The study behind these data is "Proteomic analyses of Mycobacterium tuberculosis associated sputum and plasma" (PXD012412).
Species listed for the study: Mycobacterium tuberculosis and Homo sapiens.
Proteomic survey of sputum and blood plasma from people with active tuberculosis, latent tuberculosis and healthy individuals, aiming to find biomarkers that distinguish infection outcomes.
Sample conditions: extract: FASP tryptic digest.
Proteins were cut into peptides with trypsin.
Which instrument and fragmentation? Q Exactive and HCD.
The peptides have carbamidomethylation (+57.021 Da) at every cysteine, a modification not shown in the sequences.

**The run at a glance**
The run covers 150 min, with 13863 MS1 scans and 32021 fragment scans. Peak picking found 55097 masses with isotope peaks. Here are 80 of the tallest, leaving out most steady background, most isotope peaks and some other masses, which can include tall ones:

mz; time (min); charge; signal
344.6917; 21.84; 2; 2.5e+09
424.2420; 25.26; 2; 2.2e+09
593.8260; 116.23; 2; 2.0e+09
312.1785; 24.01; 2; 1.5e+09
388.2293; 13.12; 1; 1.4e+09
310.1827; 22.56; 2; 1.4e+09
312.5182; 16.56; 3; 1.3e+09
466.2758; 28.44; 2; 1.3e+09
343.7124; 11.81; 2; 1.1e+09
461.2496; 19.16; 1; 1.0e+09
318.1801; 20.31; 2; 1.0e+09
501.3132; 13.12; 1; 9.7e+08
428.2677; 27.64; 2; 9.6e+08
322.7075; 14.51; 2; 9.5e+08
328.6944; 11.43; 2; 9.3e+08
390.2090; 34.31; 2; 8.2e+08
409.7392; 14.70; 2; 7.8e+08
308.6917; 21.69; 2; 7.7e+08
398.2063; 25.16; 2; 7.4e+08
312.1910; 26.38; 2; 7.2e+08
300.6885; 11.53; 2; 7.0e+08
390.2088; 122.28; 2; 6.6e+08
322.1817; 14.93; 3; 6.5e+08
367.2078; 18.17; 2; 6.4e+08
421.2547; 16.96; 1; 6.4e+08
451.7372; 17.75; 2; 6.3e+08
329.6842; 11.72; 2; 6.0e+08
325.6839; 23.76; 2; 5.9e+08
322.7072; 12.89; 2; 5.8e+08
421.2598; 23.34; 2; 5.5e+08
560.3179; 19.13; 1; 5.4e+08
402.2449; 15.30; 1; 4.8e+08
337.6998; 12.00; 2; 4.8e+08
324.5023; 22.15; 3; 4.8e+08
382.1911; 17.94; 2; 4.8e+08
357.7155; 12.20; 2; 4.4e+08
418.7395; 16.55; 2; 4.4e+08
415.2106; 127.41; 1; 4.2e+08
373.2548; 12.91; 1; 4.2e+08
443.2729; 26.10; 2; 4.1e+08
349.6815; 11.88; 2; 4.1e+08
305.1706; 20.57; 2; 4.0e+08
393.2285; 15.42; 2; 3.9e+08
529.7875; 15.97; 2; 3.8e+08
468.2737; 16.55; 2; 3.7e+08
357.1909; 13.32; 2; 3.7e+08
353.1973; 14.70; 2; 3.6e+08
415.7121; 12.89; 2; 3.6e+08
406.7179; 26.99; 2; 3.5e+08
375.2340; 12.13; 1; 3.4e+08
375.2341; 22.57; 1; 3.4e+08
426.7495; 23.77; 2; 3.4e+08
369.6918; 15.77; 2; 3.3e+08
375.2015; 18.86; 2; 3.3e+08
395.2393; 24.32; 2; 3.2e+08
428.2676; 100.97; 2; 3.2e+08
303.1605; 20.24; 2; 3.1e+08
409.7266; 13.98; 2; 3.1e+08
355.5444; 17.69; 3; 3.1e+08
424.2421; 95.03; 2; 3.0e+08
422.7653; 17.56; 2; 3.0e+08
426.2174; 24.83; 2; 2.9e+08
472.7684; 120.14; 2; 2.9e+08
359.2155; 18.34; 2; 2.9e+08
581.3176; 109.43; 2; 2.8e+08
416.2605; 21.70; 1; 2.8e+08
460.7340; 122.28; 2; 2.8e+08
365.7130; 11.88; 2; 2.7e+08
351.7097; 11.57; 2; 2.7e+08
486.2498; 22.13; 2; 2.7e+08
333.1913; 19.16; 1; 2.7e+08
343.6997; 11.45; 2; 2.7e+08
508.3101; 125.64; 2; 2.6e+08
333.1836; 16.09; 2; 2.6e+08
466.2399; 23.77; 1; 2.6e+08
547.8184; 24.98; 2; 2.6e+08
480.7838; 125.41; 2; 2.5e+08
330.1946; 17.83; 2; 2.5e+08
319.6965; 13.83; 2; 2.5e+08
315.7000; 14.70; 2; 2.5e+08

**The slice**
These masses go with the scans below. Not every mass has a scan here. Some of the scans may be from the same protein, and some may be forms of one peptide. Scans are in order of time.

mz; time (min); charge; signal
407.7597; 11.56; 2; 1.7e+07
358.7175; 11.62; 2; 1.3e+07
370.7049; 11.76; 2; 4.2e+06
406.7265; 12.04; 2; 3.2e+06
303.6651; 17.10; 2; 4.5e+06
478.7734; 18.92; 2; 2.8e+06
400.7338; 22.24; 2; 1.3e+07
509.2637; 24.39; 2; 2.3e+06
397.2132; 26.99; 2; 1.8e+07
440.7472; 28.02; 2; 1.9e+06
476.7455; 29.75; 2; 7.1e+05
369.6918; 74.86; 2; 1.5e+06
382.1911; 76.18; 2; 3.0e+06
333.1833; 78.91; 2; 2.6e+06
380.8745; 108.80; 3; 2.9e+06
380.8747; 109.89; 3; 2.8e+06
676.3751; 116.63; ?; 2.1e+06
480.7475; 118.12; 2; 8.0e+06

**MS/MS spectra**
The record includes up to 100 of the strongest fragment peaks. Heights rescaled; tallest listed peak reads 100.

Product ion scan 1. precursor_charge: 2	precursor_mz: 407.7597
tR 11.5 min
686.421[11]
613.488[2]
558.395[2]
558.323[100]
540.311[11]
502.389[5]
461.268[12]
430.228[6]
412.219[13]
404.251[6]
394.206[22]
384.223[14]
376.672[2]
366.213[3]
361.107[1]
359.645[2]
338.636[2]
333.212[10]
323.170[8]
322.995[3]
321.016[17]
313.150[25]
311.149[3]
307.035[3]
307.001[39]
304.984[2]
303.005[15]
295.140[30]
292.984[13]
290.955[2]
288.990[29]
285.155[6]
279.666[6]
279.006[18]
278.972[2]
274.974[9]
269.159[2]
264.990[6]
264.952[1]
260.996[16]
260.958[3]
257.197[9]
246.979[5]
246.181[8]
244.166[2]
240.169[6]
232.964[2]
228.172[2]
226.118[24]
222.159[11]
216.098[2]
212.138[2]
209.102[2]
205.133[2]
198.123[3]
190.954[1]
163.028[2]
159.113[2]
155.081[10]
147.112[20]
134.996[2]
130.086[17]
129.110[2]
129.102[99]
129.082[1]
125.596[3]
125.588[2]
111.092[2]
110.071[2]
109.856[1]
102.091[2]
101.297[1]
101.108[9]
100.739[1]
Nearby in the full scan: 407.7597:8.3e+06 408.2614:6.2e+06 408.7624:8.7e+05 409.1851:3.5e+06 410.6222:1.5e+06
Best candidate: KKPGASVK (confidence 0.99)
Source protein: Immunoglobulin heavy variable 1-2 (IGHV1-2, P23083) (or a close relative)
Fragment annotation:
101.108  a1+
129.102  y1-H2O+
130.086  y1-NH3+
147.112  y1+
216.098  internal-GAS
226.118  internal-PGA
228.172  y2-H2O+
240.169  b2-NH3+
246.181  y2+
257.197  b2+
279.666  y6++
313.150  internal-PGAS
333.212  y3+
404.251  y4+
412.219  internal-PGASV
461.268  y5+
540.311  y6-H2O+
558.323  y6+
686.421  y7+

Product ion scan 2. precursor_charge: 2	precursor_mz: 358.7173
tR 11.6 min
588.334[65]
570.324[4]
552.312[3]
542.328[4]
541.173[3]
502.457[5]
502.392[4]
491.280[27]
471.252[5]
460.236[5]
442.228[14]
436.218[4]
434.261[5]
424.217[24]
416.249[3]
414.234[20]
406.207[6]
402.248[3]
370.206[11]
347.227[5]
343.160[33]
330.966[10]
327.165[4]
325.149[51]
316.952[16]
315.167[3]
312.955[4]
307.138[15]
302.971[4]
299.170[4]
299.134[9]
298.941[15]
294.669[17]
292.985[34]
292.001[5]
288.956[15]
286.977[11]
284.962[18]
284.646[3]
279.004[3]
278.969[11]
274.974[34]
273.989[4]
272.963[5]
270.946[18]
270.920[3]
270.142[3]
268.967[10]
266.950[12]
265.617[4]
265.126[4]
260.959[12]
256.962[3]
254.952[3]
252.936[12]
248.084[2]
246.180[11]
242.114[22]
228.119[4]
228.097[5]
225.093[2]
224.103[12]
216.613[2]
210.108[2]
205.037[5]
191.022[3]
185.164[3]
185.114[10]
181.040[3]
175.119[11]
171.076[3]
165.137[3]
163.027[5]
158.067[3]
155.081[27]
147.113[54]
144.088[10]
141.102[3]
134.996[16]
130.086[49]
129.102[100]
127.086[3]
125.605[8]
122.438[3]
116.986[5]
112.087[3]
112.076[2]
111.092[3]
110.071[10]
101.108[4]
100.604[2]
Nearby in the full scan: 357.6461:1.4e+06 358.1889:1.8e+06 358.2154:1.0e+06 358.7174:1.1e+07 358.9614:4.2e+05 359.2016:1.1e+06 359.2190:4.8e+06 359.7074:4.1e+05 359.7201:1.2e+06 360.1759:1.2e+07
Best candidate: KPGTSVK (confidence 0.90)
Source protein: Immunoglobulin heavy variable 1-58 (IGHV1-58, A0A0C4DH39)
Fragment annotation:
101.108  a1+
129.102  y1-H2O+
130.086  y1-NH3+
147.113  y1+
246.180  y2+
294.669  y6++
343.160  internal-PGTS
416.249  y4-H2O+
434.261  y4+
442.228  internal-PGTSV
471.252  b5+
491.280  y5+
542.328  a6+
552.312  b6-H2O+
570.324  b6+
588.334  y6+

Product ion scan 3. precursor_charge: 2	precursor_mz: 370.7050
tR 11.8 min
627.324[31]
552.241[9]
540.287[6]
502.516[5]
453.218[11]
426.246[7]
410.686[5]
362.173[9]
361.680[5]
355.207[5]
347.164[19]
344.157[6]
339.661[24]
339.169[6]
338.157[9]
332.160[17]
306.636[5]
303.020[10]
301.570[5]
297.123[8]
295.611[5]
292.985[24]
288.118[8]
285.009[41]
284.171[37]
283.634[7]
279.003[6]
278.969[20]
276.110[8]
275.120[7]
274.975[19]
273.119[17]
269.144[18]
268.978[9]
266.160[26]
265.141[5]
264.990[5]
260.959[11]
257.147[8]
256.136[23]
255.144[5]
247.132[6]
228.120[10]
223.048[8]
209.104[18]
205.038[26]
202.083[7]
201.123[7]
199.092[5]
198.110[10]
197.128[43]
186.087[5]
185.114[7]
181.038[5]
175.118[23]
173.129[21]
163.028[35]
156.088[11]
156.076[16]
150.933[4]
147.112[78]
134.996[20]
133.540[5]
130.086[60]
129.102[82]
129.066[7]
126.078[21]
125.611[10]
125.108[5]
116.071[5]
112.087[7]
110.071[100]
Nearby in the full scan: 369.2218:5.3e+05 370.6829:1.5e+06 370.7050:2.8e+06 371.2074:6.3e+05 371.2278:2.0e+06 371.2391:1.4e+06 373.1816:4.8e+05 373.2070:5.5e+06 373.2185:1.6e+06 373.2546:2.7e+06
Best candidate: LSNAAHK (confidence 0.99)
Source protein: Thyroxine-binding globulin (SERPINA7, P05543)
Fragment annotation:
110.071  immonium H
129.102  y1-H2O+
130.086  y1-NH3+
147.112  y1+
173.129  a2+
201.123  b2+
266.160  y2-H2O+
273.119  internal-SNA
284.171  y2+
344.157  internal-SNAA
355.207  y3+
426.246  y4+
540.287  y5+
627.324  y6+

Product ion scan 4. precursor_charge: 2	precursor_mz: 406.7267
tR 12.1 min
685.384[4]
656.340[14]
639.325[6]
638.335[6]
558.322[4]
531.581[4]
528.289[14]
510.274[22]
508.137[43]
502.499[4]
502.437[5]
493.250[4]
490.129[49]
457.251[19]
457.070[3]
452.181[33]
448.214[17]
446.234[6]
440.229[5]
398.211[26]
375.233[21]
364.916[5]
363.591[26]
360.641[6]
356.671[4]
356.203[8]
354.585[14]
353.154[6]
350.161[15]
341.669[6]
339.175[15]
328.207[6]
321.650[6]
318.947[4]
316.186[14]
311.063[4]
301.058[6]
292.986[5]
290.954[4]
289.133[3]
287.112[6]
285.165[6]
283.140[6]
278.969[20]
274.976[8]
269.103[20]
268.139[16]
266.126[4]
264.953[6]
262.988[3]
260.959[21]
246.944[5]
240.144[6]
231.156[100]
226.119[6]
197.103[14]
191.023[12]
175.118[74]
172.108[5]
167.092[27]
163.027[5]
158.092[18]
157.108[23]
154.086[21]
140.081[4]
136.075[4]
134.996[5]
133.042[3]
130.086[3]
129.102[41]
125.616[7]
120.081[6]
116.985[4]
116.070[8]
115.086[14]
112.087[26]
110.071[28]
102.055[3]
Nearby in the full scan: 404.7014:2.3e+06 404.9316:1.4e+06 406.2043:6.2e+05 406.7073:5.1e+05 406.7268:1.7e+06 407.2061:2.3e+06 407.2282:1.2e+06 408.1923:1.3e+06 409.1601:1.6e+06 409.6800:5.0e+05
Best candidate: no peptide assigned

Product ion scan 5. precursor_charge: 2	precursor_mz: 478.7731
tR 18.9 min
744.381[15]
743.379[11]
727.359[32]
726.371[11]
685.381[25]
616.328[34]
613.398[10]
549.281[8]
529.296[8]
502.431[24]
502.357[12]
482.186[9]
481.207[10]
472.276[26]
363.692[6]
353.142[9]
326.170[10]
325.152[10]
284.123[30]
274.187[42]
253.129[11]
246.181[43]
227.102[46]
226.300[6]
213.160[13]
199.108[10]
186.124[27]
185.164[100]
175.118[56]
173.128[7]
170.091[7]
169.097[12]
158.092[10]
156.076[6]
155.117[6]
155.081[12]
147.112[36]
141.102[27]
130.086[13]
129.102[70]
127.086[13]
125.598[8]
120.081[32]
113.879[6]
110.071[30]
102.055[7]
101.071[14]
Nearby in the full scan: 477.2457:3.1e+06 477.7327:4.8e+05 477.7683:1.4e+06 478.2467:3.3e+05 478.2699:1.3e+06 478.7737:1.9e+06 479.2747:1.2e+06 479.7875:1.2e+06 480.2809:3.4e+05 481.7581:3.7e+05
Best candidate: LVQSGPEVK (confidence 0.99)
Source protein: Immunoglobulin heavy variable 1-58 (IGHV1-58, A0A0C4DH39)
Fragment annotation:
101.071  immonium Q
102.055  immonium E
129.102  y1-H2O+
130.086  y1-NH3+
147.112  y1+
185.164  a2+
213.160  b2+
246.181  y2+
284.123  internal-GPE
326.170  internal-PEV
363.692  y7-H2O++
472.276  y4+
529.296  y5+
616.328  y6+
726.371  y7-H2O+
727.359  y7-NH3+
744.381  y7+

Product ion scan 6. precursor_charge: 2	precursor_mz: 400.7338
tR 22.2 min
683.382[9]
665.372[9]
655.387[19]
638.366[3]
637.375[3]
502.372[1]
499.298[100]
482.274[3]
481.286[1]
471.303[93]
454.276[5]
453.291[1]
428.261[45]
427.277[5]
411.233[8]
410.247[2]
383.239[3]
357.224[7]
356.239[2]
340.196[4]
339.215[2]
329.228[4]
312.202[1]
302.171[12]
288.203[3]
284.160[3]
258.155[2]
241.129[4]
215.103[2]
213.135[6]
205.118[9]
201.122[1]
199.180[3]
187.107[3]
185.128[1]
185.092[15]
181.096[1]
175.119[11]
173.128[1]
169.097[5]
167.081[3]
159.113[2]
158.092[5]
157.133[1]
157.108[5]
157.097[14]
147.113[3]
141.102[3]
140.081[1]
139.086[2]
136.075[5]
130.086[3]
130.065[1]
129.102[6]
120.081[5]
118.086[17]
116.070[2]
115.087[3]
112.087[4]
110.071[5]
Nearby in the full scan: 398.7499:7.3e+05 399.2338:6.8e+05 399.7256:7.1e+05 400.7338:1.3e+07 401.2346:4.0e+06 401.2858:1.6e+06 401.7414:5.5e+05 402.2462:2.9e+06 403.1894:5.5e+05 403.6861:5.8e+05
Best candidate: RTVAAPSV (confidence 0.99)
Source protein: Immunoglobulin kappa constant (IGKC, P01834)
Fragment annotation:
112.087  immonium R-NH3
118.086  y1+
141.102  internal-AP-CO
157.097  internal-PS-CO
167.081  internal-PS-H2O
169.097  internal-AP
173.128  internal-TV-CO
185.092  internal-PS
187.107  y2-H2O+
201.122  internal-TV
205.118  y2+
241.129  b2-NH3+
258.155  b2+
284.160  y3-H2O+
302.171  y3+
329.228  a3+
339.215  b3-H2O+
340.196  b3-NH3+
357.224  b3+
410.247  b4-H2O+
411.233  b4-NH3+
428.261  b4+
471.303  a5+
481.286  b5-H2O+
482.274  b5-NH3+
499.298  b5+
655.387  a7+
665.372  b7-H2O+
683.382  b7+

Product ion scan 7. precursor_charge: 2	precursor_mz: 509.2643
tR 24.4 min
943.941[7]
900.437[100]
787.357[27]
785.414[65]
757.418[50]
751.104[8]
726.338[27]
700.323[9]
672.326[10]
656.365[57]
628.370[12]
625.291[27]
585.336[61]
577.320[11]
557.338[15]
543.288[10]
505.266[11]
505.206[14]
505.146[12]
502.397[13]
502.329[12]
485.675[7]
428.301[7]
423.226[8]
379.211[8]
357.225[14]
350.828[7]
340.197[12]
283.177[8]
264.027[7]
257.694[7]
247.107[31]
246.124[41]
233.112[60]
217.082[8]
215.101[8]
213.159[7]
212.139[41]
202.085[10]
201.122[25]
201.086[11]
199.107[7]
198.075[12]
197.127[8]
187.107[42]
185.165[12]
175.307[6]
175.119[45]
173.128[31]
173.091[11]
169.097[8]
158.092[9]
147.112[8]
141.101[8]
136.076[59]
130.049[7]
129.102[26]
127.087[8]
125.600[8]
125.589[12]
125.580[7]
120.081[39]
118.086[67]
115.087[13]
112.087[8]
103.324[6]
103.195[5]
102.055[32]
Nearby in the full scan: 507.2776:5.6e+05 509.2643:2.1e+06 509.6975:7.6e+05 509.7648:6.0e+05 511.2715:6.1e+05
Best candidate: ISRVEAEDV (confidence 0.99)
Source protein: Immunoglobulin kappa variable 2D-28 (IGKV2D-28, P01615) (or a close relative)
Fragment annotation:
102.055  immonium E
112.087  immonium R-NH3
118.086  y1+
173.128  a2+
201.122  b2+
215.101  y2-H2O+
233.112  y2+
340.197  b3-NH3+
357.225  b3+
557.338  a5+
585.336  b5+
656.365  b6+
757.418  a7+
785.414  b7+
900.437  b8+

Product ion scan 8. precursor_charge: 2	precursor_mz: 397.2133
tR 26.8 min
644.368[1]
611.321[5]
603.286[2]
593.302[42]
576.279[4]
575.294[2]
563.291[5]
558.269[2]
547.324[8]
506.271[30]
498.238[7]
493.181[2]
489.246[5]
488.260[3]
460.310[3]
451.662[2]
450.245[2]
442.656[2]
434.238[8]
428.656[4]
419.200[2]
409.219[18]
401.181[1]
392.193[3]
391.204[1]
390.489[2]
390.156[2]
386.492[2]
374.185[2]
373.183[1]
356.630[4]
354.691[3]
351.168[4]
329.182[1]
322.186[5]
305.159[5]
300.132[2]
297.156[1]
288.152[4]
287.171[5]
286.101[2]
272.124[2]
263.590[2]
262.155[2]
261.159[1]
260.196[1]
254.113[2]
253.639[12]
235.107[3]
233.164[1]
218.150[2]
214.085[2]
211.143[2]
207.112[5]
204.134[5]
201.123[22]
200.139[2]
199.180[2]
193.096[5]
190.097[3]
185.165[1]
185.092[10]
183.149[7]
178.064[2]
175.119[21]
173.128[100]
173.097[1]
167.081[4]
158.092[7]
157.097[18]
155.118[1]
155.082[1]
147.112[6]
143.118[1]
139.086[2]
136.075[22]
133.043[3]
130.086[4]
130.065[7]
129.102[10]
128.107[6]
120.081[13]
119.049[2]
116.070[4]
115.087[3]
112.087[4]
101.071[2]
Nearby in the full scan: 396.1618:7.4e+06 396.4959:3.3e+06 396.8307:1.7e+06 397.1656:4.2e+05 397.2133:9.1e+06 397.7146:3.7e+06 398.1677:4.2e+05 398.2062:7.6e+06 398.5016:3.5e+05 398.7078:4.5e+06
Best candidate: SLSPSFR (confidence 0.98)
Source protein: CD5 antigen-like (CD5L, O43866) (or a close relative)
Fragment annotation:
112.087  immonium R-NH3
120.081  immonium F
157.097  internal-SP-CO
158.092  y1-NH3+
167.081  internal-SP-H2O
173.128  a2+
175.119  y1+
185.092  internal-SP
201.123  b2+
207.112  internal-SF-CO
235.107  internal-SF
253.639  y4++
254.113  internal-SPS-H2O
272.124  internal-SPS
288.152  b3+
297.156  y5++
305.159  y2-NH3+
322.186  y2+
391.204  y3-H2O+
392.193  y3-NH3+
409.219  y3+
488.260  y4-H2O+
489.246  y4-NH3+
506.271  y4+
575.294  y5-H2O+
576.279  y5-NH3+
593.302  y5+

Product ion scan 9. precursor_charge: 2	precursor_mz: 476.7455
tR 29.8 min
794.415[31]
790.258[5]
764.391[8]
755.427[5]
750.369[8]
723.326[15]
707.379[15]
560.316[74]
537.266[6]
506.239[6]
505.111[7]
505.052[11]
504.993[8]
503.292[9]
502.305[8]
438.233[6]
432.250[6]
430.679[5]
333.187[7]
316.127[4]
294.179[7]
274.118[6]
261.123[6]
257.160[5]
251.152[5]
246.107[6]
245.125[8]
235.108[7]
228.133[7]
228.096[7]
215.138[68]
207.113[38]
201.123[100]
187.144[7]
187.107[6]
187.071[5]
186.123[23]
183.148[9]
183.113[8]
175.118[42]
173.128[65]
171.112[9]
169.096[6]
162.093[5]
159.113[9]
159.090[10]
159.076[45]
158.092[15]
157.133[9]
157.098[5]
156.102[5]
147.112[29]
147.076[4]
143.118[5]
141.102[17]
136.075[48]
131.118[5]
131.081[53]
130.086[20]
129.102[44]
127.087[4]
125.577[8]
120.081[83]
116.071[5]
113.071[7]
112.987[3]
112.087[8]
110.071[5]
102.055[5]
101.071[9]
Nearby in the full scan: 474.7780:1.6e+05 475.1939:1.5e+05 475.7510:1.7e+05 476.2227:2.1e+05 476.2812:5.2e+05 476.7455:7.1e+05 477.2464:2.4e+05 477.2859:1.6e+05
Best candidate: SASFGGLASR (confidence 0.99)
Source protein: Glutathione synthetase (GSS, P48637)
Fragment annotation:
112.087  immonium R-NH3
120.081  immonium F
131.081  a2+
158.092  y1-NH3+
159.076  b2+
175.118  y1+
228.096  b3-H2O+
228.133  internal-GGL
245.125  y2-NH3+
246.107  b3+
333.187  y3+
503.292  y5+
560.316  y6+
707.379  y7+
794.415  y8+

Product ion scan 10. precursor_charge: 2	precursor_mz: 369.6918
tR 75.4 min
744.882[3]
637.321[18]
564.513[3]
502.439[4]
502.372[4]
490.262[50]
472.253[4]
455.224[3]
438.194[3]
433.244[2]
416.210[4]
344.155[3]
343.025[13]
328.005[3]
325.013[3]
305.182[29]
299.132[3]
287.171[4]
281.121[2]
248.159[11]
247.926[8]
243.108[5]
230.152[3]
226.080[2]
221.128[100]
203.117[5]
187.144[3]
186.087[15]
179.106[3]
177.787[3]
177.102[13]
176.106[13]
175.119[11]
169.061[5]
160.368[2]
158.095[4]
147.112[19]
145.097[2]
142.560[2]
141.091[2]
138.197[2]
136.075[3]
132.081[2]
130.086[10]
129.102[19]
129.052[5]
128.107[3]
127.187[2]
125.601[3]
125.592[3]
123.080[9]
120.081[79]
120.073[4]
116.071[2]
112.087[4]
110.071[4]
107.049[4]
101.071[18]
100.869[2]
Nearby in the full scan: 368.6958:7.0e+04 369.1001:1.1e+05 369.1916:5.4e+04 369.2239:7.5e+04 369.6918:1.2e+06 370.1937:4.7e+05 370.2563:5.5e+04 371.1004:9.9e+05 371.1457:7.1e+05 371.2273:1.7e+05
Best candidate: TFGQGTK (confidence 0.99)
Source protein: Immunoglobulin kappa joining 1 (IGKJ1, A0A0A0MT89)
Fragment annotation:
101.071  immonium Q
120.081  immonium F
129.102  y1-H2O+
130.086  y1-NH3+
147.112  y1+
186.087  internal-GQ
221.128  a2+
230.152  y2-H2O+
243.108  internal-GQG
248.159  y2+
287.171  y3-H2O+
305.182  y3+
344.155  internal-GQGT
416.210  y4-NH3+
433.244  y4+
472.253  y5-H2O+
490.262  y5+
637.321  y6+

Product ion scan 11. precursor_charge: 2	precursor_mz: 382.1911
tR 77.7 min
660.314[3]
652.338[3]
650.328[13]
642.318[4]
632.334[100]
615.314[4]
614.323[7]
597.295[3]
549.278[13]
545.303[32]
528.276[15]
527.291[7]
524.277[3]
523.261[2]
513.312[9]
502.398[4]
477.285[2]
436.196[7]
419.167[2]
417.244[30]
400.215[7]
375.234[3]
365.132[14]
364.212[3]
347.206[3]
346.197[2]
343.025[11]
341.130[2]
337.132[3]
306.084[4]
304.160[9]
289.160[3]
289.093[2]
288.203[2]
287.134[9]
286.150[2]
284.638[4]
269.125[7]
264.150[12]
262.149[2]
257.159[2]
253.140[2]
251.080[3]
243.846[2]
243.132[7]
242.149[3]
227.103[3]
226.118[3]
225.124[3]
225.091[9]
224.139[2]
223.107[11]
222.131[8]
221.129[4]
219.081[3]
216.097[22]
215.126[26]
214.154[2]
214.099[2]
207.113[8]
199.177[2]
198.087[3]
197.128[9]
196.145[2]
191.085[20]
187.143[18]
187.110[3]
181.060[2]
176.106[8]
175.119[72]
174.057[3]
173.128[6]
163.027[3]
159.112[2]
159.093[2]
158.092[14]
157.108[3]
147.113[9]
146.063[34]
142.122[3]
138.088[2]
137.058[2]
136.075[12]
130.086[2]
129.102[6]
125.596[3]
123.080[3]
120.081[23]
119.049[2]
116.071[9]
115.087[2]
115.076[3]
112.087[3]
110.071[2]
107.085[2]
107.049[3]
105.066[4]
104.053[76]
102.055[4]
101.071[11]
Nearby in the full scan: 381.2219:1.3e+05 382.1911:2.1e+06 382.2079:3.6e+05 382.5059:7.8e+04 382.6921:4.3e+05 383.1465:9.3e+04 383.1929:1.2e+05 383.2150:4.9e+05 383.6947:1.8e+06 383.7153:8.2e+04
Best candidate: M[Oxidation]AEAGLR (confidence 0.90)
Source protein: NPC1-like intracellular cholesterol transporter 1 (NPC1L1, Q9UHC9)
Fragment annotation:
102.055  immonium E
104.053  immonium M
112.087  immonium R-NH3
157.108  y1-H2O+
158.092  y1-NH3+
175.119  y1+
191.085  a2+
219.081  b2+
242.149  internal-AGL
264.150  y5-H2O++
288.203  y2+
419.167  b4+
527.291  y5-H2O+
528.276  y5-NH3+
545.303  y5+

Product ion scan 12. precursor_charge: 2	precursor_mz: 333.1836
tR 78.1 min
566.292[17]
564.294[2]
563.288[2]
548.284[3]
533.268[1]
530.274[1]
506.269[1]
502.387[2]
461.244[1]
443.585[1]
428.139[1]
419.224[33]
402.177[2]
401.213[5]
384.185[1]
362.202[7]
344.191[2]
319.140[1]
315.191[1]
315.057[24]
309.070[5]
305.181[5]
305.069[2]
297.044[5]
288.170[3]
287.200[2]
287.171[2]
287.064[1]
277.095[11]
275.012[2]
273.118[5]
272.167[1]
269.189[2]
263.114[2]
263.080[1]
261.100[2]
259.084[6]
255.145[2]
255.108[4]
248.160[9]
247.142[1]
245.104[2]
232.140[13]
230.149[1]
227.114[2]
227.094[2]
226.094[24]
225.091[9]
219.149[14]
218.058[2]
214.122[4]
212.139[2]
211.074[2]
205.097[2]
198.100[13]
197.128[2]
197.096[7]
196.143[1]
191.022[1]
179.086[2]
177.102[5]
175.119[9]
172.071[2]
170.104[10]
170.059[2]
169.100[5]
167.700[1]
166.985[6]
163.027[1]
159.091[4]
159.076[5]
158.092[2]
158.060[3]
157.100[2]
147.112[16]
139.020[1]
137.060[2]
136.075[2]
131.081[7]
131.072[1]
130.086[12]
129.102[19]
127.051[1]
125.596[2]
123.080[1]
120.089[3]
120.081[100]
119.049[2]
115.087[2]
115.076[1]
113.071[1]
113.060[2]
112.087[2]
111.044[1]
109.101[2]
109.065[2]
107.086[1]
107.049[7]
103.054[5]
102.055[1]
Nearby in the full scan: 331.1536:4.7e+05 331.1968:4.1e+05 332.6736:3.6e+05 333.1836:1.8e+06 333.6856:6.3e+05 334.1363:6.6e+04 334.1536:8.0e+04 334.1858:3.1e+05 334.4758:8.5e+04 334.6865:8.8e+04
Best candidate: VFGGGTK (confidence 0.99)
Fragment annotation:
120.081  immonium F
129.102  y1-H2O+
130.086  y1-NH3+
131.081  internal-GT-CO
147.112  y1+
159.076  internal-GT
172.071  internal-GGG
177.102  internal-FG-CO
205.097  internal-FG
219.149  a2+
230.149  y2-H2O+
247.142  b2+
248.160  y2+
273.118  internal-GGGT
287.171  y3-H2O+
305.181  y3+
319.140  internal-FGGG
344.191  y4-H2O+
362.202  y4+
401.213  y5-H2O+
419.224  y5+
548.284  y6-H2O+
566.292  y6+

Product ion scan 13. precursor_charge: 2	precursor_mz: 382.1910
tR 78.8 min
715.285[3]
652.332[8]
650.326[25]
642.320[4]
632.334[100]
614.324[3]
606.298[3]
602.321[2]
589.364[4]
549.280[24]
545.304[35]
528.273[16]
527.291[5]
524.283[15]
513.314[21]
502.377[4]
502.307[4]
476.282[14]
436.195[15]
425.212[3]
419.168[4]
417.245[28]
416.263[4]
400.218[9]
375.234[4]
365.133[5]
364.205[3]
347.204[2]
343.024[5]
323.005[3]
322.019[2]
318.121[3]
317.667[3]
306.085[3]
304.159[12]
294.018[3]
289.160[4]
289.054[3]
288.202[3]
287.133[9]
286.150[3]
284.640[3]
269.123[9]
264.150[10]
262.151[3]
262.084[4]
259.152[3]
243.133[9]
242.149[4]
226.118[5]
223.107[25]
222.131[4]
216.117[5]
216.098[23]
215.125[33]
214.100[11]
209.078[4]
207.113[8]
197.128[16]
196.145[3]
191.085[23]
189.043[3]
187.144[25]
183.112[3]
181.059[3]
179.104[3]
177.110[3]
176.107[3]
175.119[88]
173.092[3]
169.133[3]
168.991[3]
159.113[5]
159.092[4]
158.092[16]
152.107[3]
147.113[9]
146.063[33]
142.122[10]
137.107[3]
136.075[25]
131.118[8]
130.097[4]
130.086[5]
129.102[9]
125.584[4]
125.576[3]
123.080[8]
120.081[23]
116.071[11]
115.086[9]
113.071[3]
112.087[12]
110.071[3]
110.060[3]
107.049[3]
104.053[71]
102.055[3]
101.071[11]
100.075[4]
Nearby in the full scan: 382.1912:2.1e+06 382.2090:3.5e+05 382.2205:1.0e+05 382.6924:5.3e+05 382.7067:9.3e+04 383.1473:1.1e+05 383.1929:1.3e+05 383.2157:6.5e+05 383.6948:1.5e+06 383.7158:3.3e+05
Same precursor as scan 11. Shared peaks include scan 11's y1+, y2+ and y5+.
Best candidate: M[Oxidation]AEAGLR (confidence 0.99)
Source protein: NPC1-like intracellular cholesterol transporter 1 (NPC1L1, Q9UHC9)
Fragment annotation:
102.055  immonium E
104.053  immonium M
112.087  immonium R-NH3
158.092  y1-NH3+
175.119  y1+
191.085  a2+
242.149  internal-AGL
264.150  y5-H2O++
288.202  y2+
416.263  y4+
527.291  y5-H2O+
528.273  y5-NH3+
545.304  y5+

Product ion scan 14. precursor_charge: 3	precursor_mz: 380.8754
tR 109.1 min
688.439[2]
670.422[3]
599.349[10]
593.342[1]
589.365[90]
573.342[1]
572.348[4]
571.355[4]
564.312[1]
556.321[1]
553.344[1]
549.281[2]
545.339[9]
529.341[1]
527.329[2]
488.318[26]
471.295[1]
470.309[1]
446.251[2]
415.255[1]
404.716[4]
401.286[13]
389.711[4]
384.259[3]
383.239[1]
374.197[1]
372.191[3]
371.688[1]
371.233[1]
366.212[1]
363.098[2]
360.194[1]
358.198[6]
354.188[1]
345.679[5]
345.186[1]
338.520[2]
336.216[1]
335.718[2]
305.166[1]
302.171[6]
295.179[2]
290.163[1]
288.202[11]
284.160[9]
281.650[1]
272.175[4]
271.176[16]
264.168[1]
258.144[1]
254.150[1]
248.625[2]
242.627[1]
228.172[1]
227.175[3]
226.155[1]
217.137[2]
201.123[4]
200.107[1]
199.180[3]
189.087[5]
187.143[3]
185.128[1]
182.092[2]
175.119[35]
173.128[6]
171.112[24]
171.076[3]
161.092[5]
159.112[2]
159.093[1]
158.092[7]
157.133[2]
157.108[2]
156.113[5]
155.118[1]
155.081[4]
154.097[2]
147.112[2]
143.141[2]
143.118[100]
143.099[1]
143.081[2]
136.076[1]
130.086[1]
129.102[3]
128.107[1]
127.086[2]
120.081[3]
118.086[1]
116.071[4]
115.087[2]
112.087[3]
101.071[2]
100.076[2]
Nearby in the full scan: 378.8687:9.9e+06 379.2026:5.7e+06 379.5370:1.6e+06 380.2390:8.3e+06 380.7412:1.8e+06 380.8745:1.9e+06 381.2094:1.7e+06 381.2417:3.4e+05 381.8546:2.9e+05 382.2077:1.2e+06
Best candidate: VAIYEEFLR isolated at M+1 (confidence 0.95)
Source protein: Mucin-16 (MUC16, Q8WXI7)
Fragment annotation:
112.087  immonium R-NH3
120.081  immonium F
136.076  immonium Y
143.118  a2+
157.108  y1-H2O+
158.092  y1-NH3+
171.112  b2+
175.119  y1+
271.176  y2-NH3+
288.202  y2+
564.312  y4+

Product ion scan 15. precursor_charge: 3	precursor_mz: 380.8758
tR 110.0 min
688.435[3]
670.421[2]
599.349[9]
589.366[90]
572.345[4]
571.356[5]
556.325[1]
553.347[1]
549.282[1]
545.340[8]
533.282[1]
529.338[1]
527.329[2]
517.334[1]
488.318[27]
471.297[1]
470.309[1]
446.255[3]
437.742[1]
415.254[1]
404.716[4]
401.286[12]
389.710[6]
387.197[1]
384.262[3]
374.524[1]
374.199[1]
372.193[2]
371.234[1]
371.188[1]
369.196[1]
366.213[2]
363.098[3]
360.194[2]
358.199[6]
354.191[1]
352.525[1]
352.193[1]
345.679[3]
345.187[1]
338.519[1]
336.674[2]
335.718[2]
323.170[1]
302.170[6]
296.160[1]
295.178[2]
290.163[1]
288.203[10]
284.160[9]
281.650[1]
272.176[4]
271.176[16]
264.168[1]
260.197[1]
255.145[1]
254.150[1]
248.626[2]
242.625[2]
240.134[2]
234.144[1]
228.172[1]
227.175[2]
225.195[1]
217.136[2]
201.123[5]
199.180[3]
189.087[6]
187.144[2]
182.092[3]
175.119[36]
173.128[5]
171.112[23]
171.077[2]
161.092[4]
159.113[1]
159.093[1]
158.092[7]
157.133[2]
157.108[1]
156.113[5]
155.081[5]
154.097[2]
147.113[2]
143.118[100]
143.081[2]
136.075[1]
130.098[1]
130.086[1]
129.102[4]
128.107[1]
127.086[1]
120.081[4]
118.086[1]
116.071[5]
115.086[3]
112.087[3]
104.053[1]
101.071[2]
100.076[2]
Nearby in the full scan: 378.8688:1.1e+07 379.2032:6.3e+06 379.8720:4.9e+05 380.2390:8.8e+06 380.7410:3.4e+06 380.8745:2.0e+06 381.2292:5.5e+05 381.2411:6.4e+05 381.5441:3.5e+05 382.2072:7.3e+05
Best candidate: unknown

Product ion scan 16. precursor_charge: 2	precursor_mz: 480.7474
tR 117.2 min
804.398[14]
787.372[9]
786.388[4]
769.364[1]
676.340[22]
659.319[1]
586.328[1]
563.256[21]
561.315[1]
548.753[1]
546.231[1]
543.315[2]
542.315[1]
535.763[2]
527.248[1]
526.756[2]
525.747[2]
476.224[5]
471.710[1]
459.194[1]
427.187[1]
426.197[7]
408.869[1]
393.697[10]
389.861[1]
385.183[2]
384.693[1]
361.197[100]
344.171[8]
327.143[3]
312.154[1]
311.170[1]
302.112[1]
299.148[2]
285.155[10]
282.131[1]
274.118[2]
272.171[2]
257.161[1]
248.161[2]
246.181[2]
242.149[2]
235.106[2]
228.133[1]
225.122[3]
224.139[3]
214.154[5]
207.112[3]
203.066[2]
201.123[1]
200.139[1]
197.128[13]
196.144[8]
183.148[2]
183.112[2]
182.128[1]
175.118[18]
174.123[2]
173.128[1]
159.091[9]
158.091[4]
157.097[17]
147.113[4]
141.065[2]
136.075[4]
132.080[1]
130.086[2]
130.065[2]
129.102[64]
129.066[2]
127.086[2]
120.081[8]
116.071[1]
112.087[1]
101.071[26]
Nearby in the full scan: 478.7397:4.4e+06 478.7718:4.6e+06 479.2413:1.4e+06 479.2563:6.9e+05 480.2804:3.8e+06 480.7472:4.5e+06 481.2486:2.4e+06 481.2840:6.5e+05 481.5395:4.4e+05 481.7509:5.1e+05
Best candidate: GVQLSDWR (confidence 0.99)
Source protein: Mucin-5B (MUC5B, Q9HC84)
Fragment annotation:
101.071  immonium Q
112.087  immonium R-NH3
129.102  a2+
157.097  b2+
158.091  y1-NH3+
159.091  immonium W
173.128  internal-LS-CO
175.118  y1+
183.112  internal-LS-H2O
200.139  internal-VQ-CO
201.123  internal-LS
203.066  internal-SD
214.154  internal-QL-CO
228.133  internal-VQ
242.149  internal-QL
257.161  a3+
274.118  internal-DW-CO
282.131  y4++
285.155  b3+
302.112  internal-DW
344.171  y2-NH3+
361.197  y2+
393.697  y6-H2O++
459.194  y3-NH3+
476.224  y3+
546.231  y4-NH3+
563.256  y4+
659.319  y5-NH3+
676.340  y5+
787.372  y6-NH3+
804.398  y6+

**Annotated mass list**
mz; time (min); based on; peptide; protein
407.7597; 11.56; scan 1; KKPGASVK; IGHV1-2 (or a close relative)
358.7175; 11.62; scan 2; KPGTSVK; IGHV1-58
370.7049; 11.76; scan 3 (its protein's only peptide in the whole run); LSNAAHK; SERPINA7 (rests on one peptide)
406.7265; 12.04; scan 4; not assigned; -
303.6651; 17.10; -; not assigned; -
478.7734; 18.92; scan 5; LVQSGPEVK; IGHV1-58
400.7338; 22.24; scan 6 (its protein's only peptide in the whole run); RTVAAPSV; IGKC (rests on one peptide)
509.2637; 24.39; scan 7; ISRVEAEDV; IGKV2D-28 (or a close relative)
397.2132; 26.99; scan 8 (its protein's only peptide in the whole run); SLSPSFR; CD5L (or a close relative) (rests on one peptide)
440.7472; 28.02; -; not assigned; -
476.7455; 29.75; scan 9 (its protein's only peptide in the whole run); SASFGGLASR; GSS (rests on one peptide)
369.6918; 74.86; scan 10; TFGQGTK; IGKJ1
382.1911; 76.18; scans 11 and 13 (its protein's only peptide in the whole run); M[Oxidation]AEAGLR; NPC1L1 (rests on one peptide)
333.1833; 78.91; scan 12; VFGGGTK; -
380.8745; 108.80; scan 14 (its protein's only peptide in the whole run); VAIYEEFLR isolated at M+1; MUC16 (rests on one peptide)
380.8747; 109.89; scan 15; not assigned; -
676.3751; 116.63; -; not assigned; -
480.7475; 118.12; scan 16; GVQLSDWR; MUC5B

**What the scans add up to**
- Scans 2 and 5: 2 peptides of Immunoglobulin heavy variable 1-58 (IGHV1-58, A0A0C4DH39). These scans cover residues 23-38 of its 117 residues.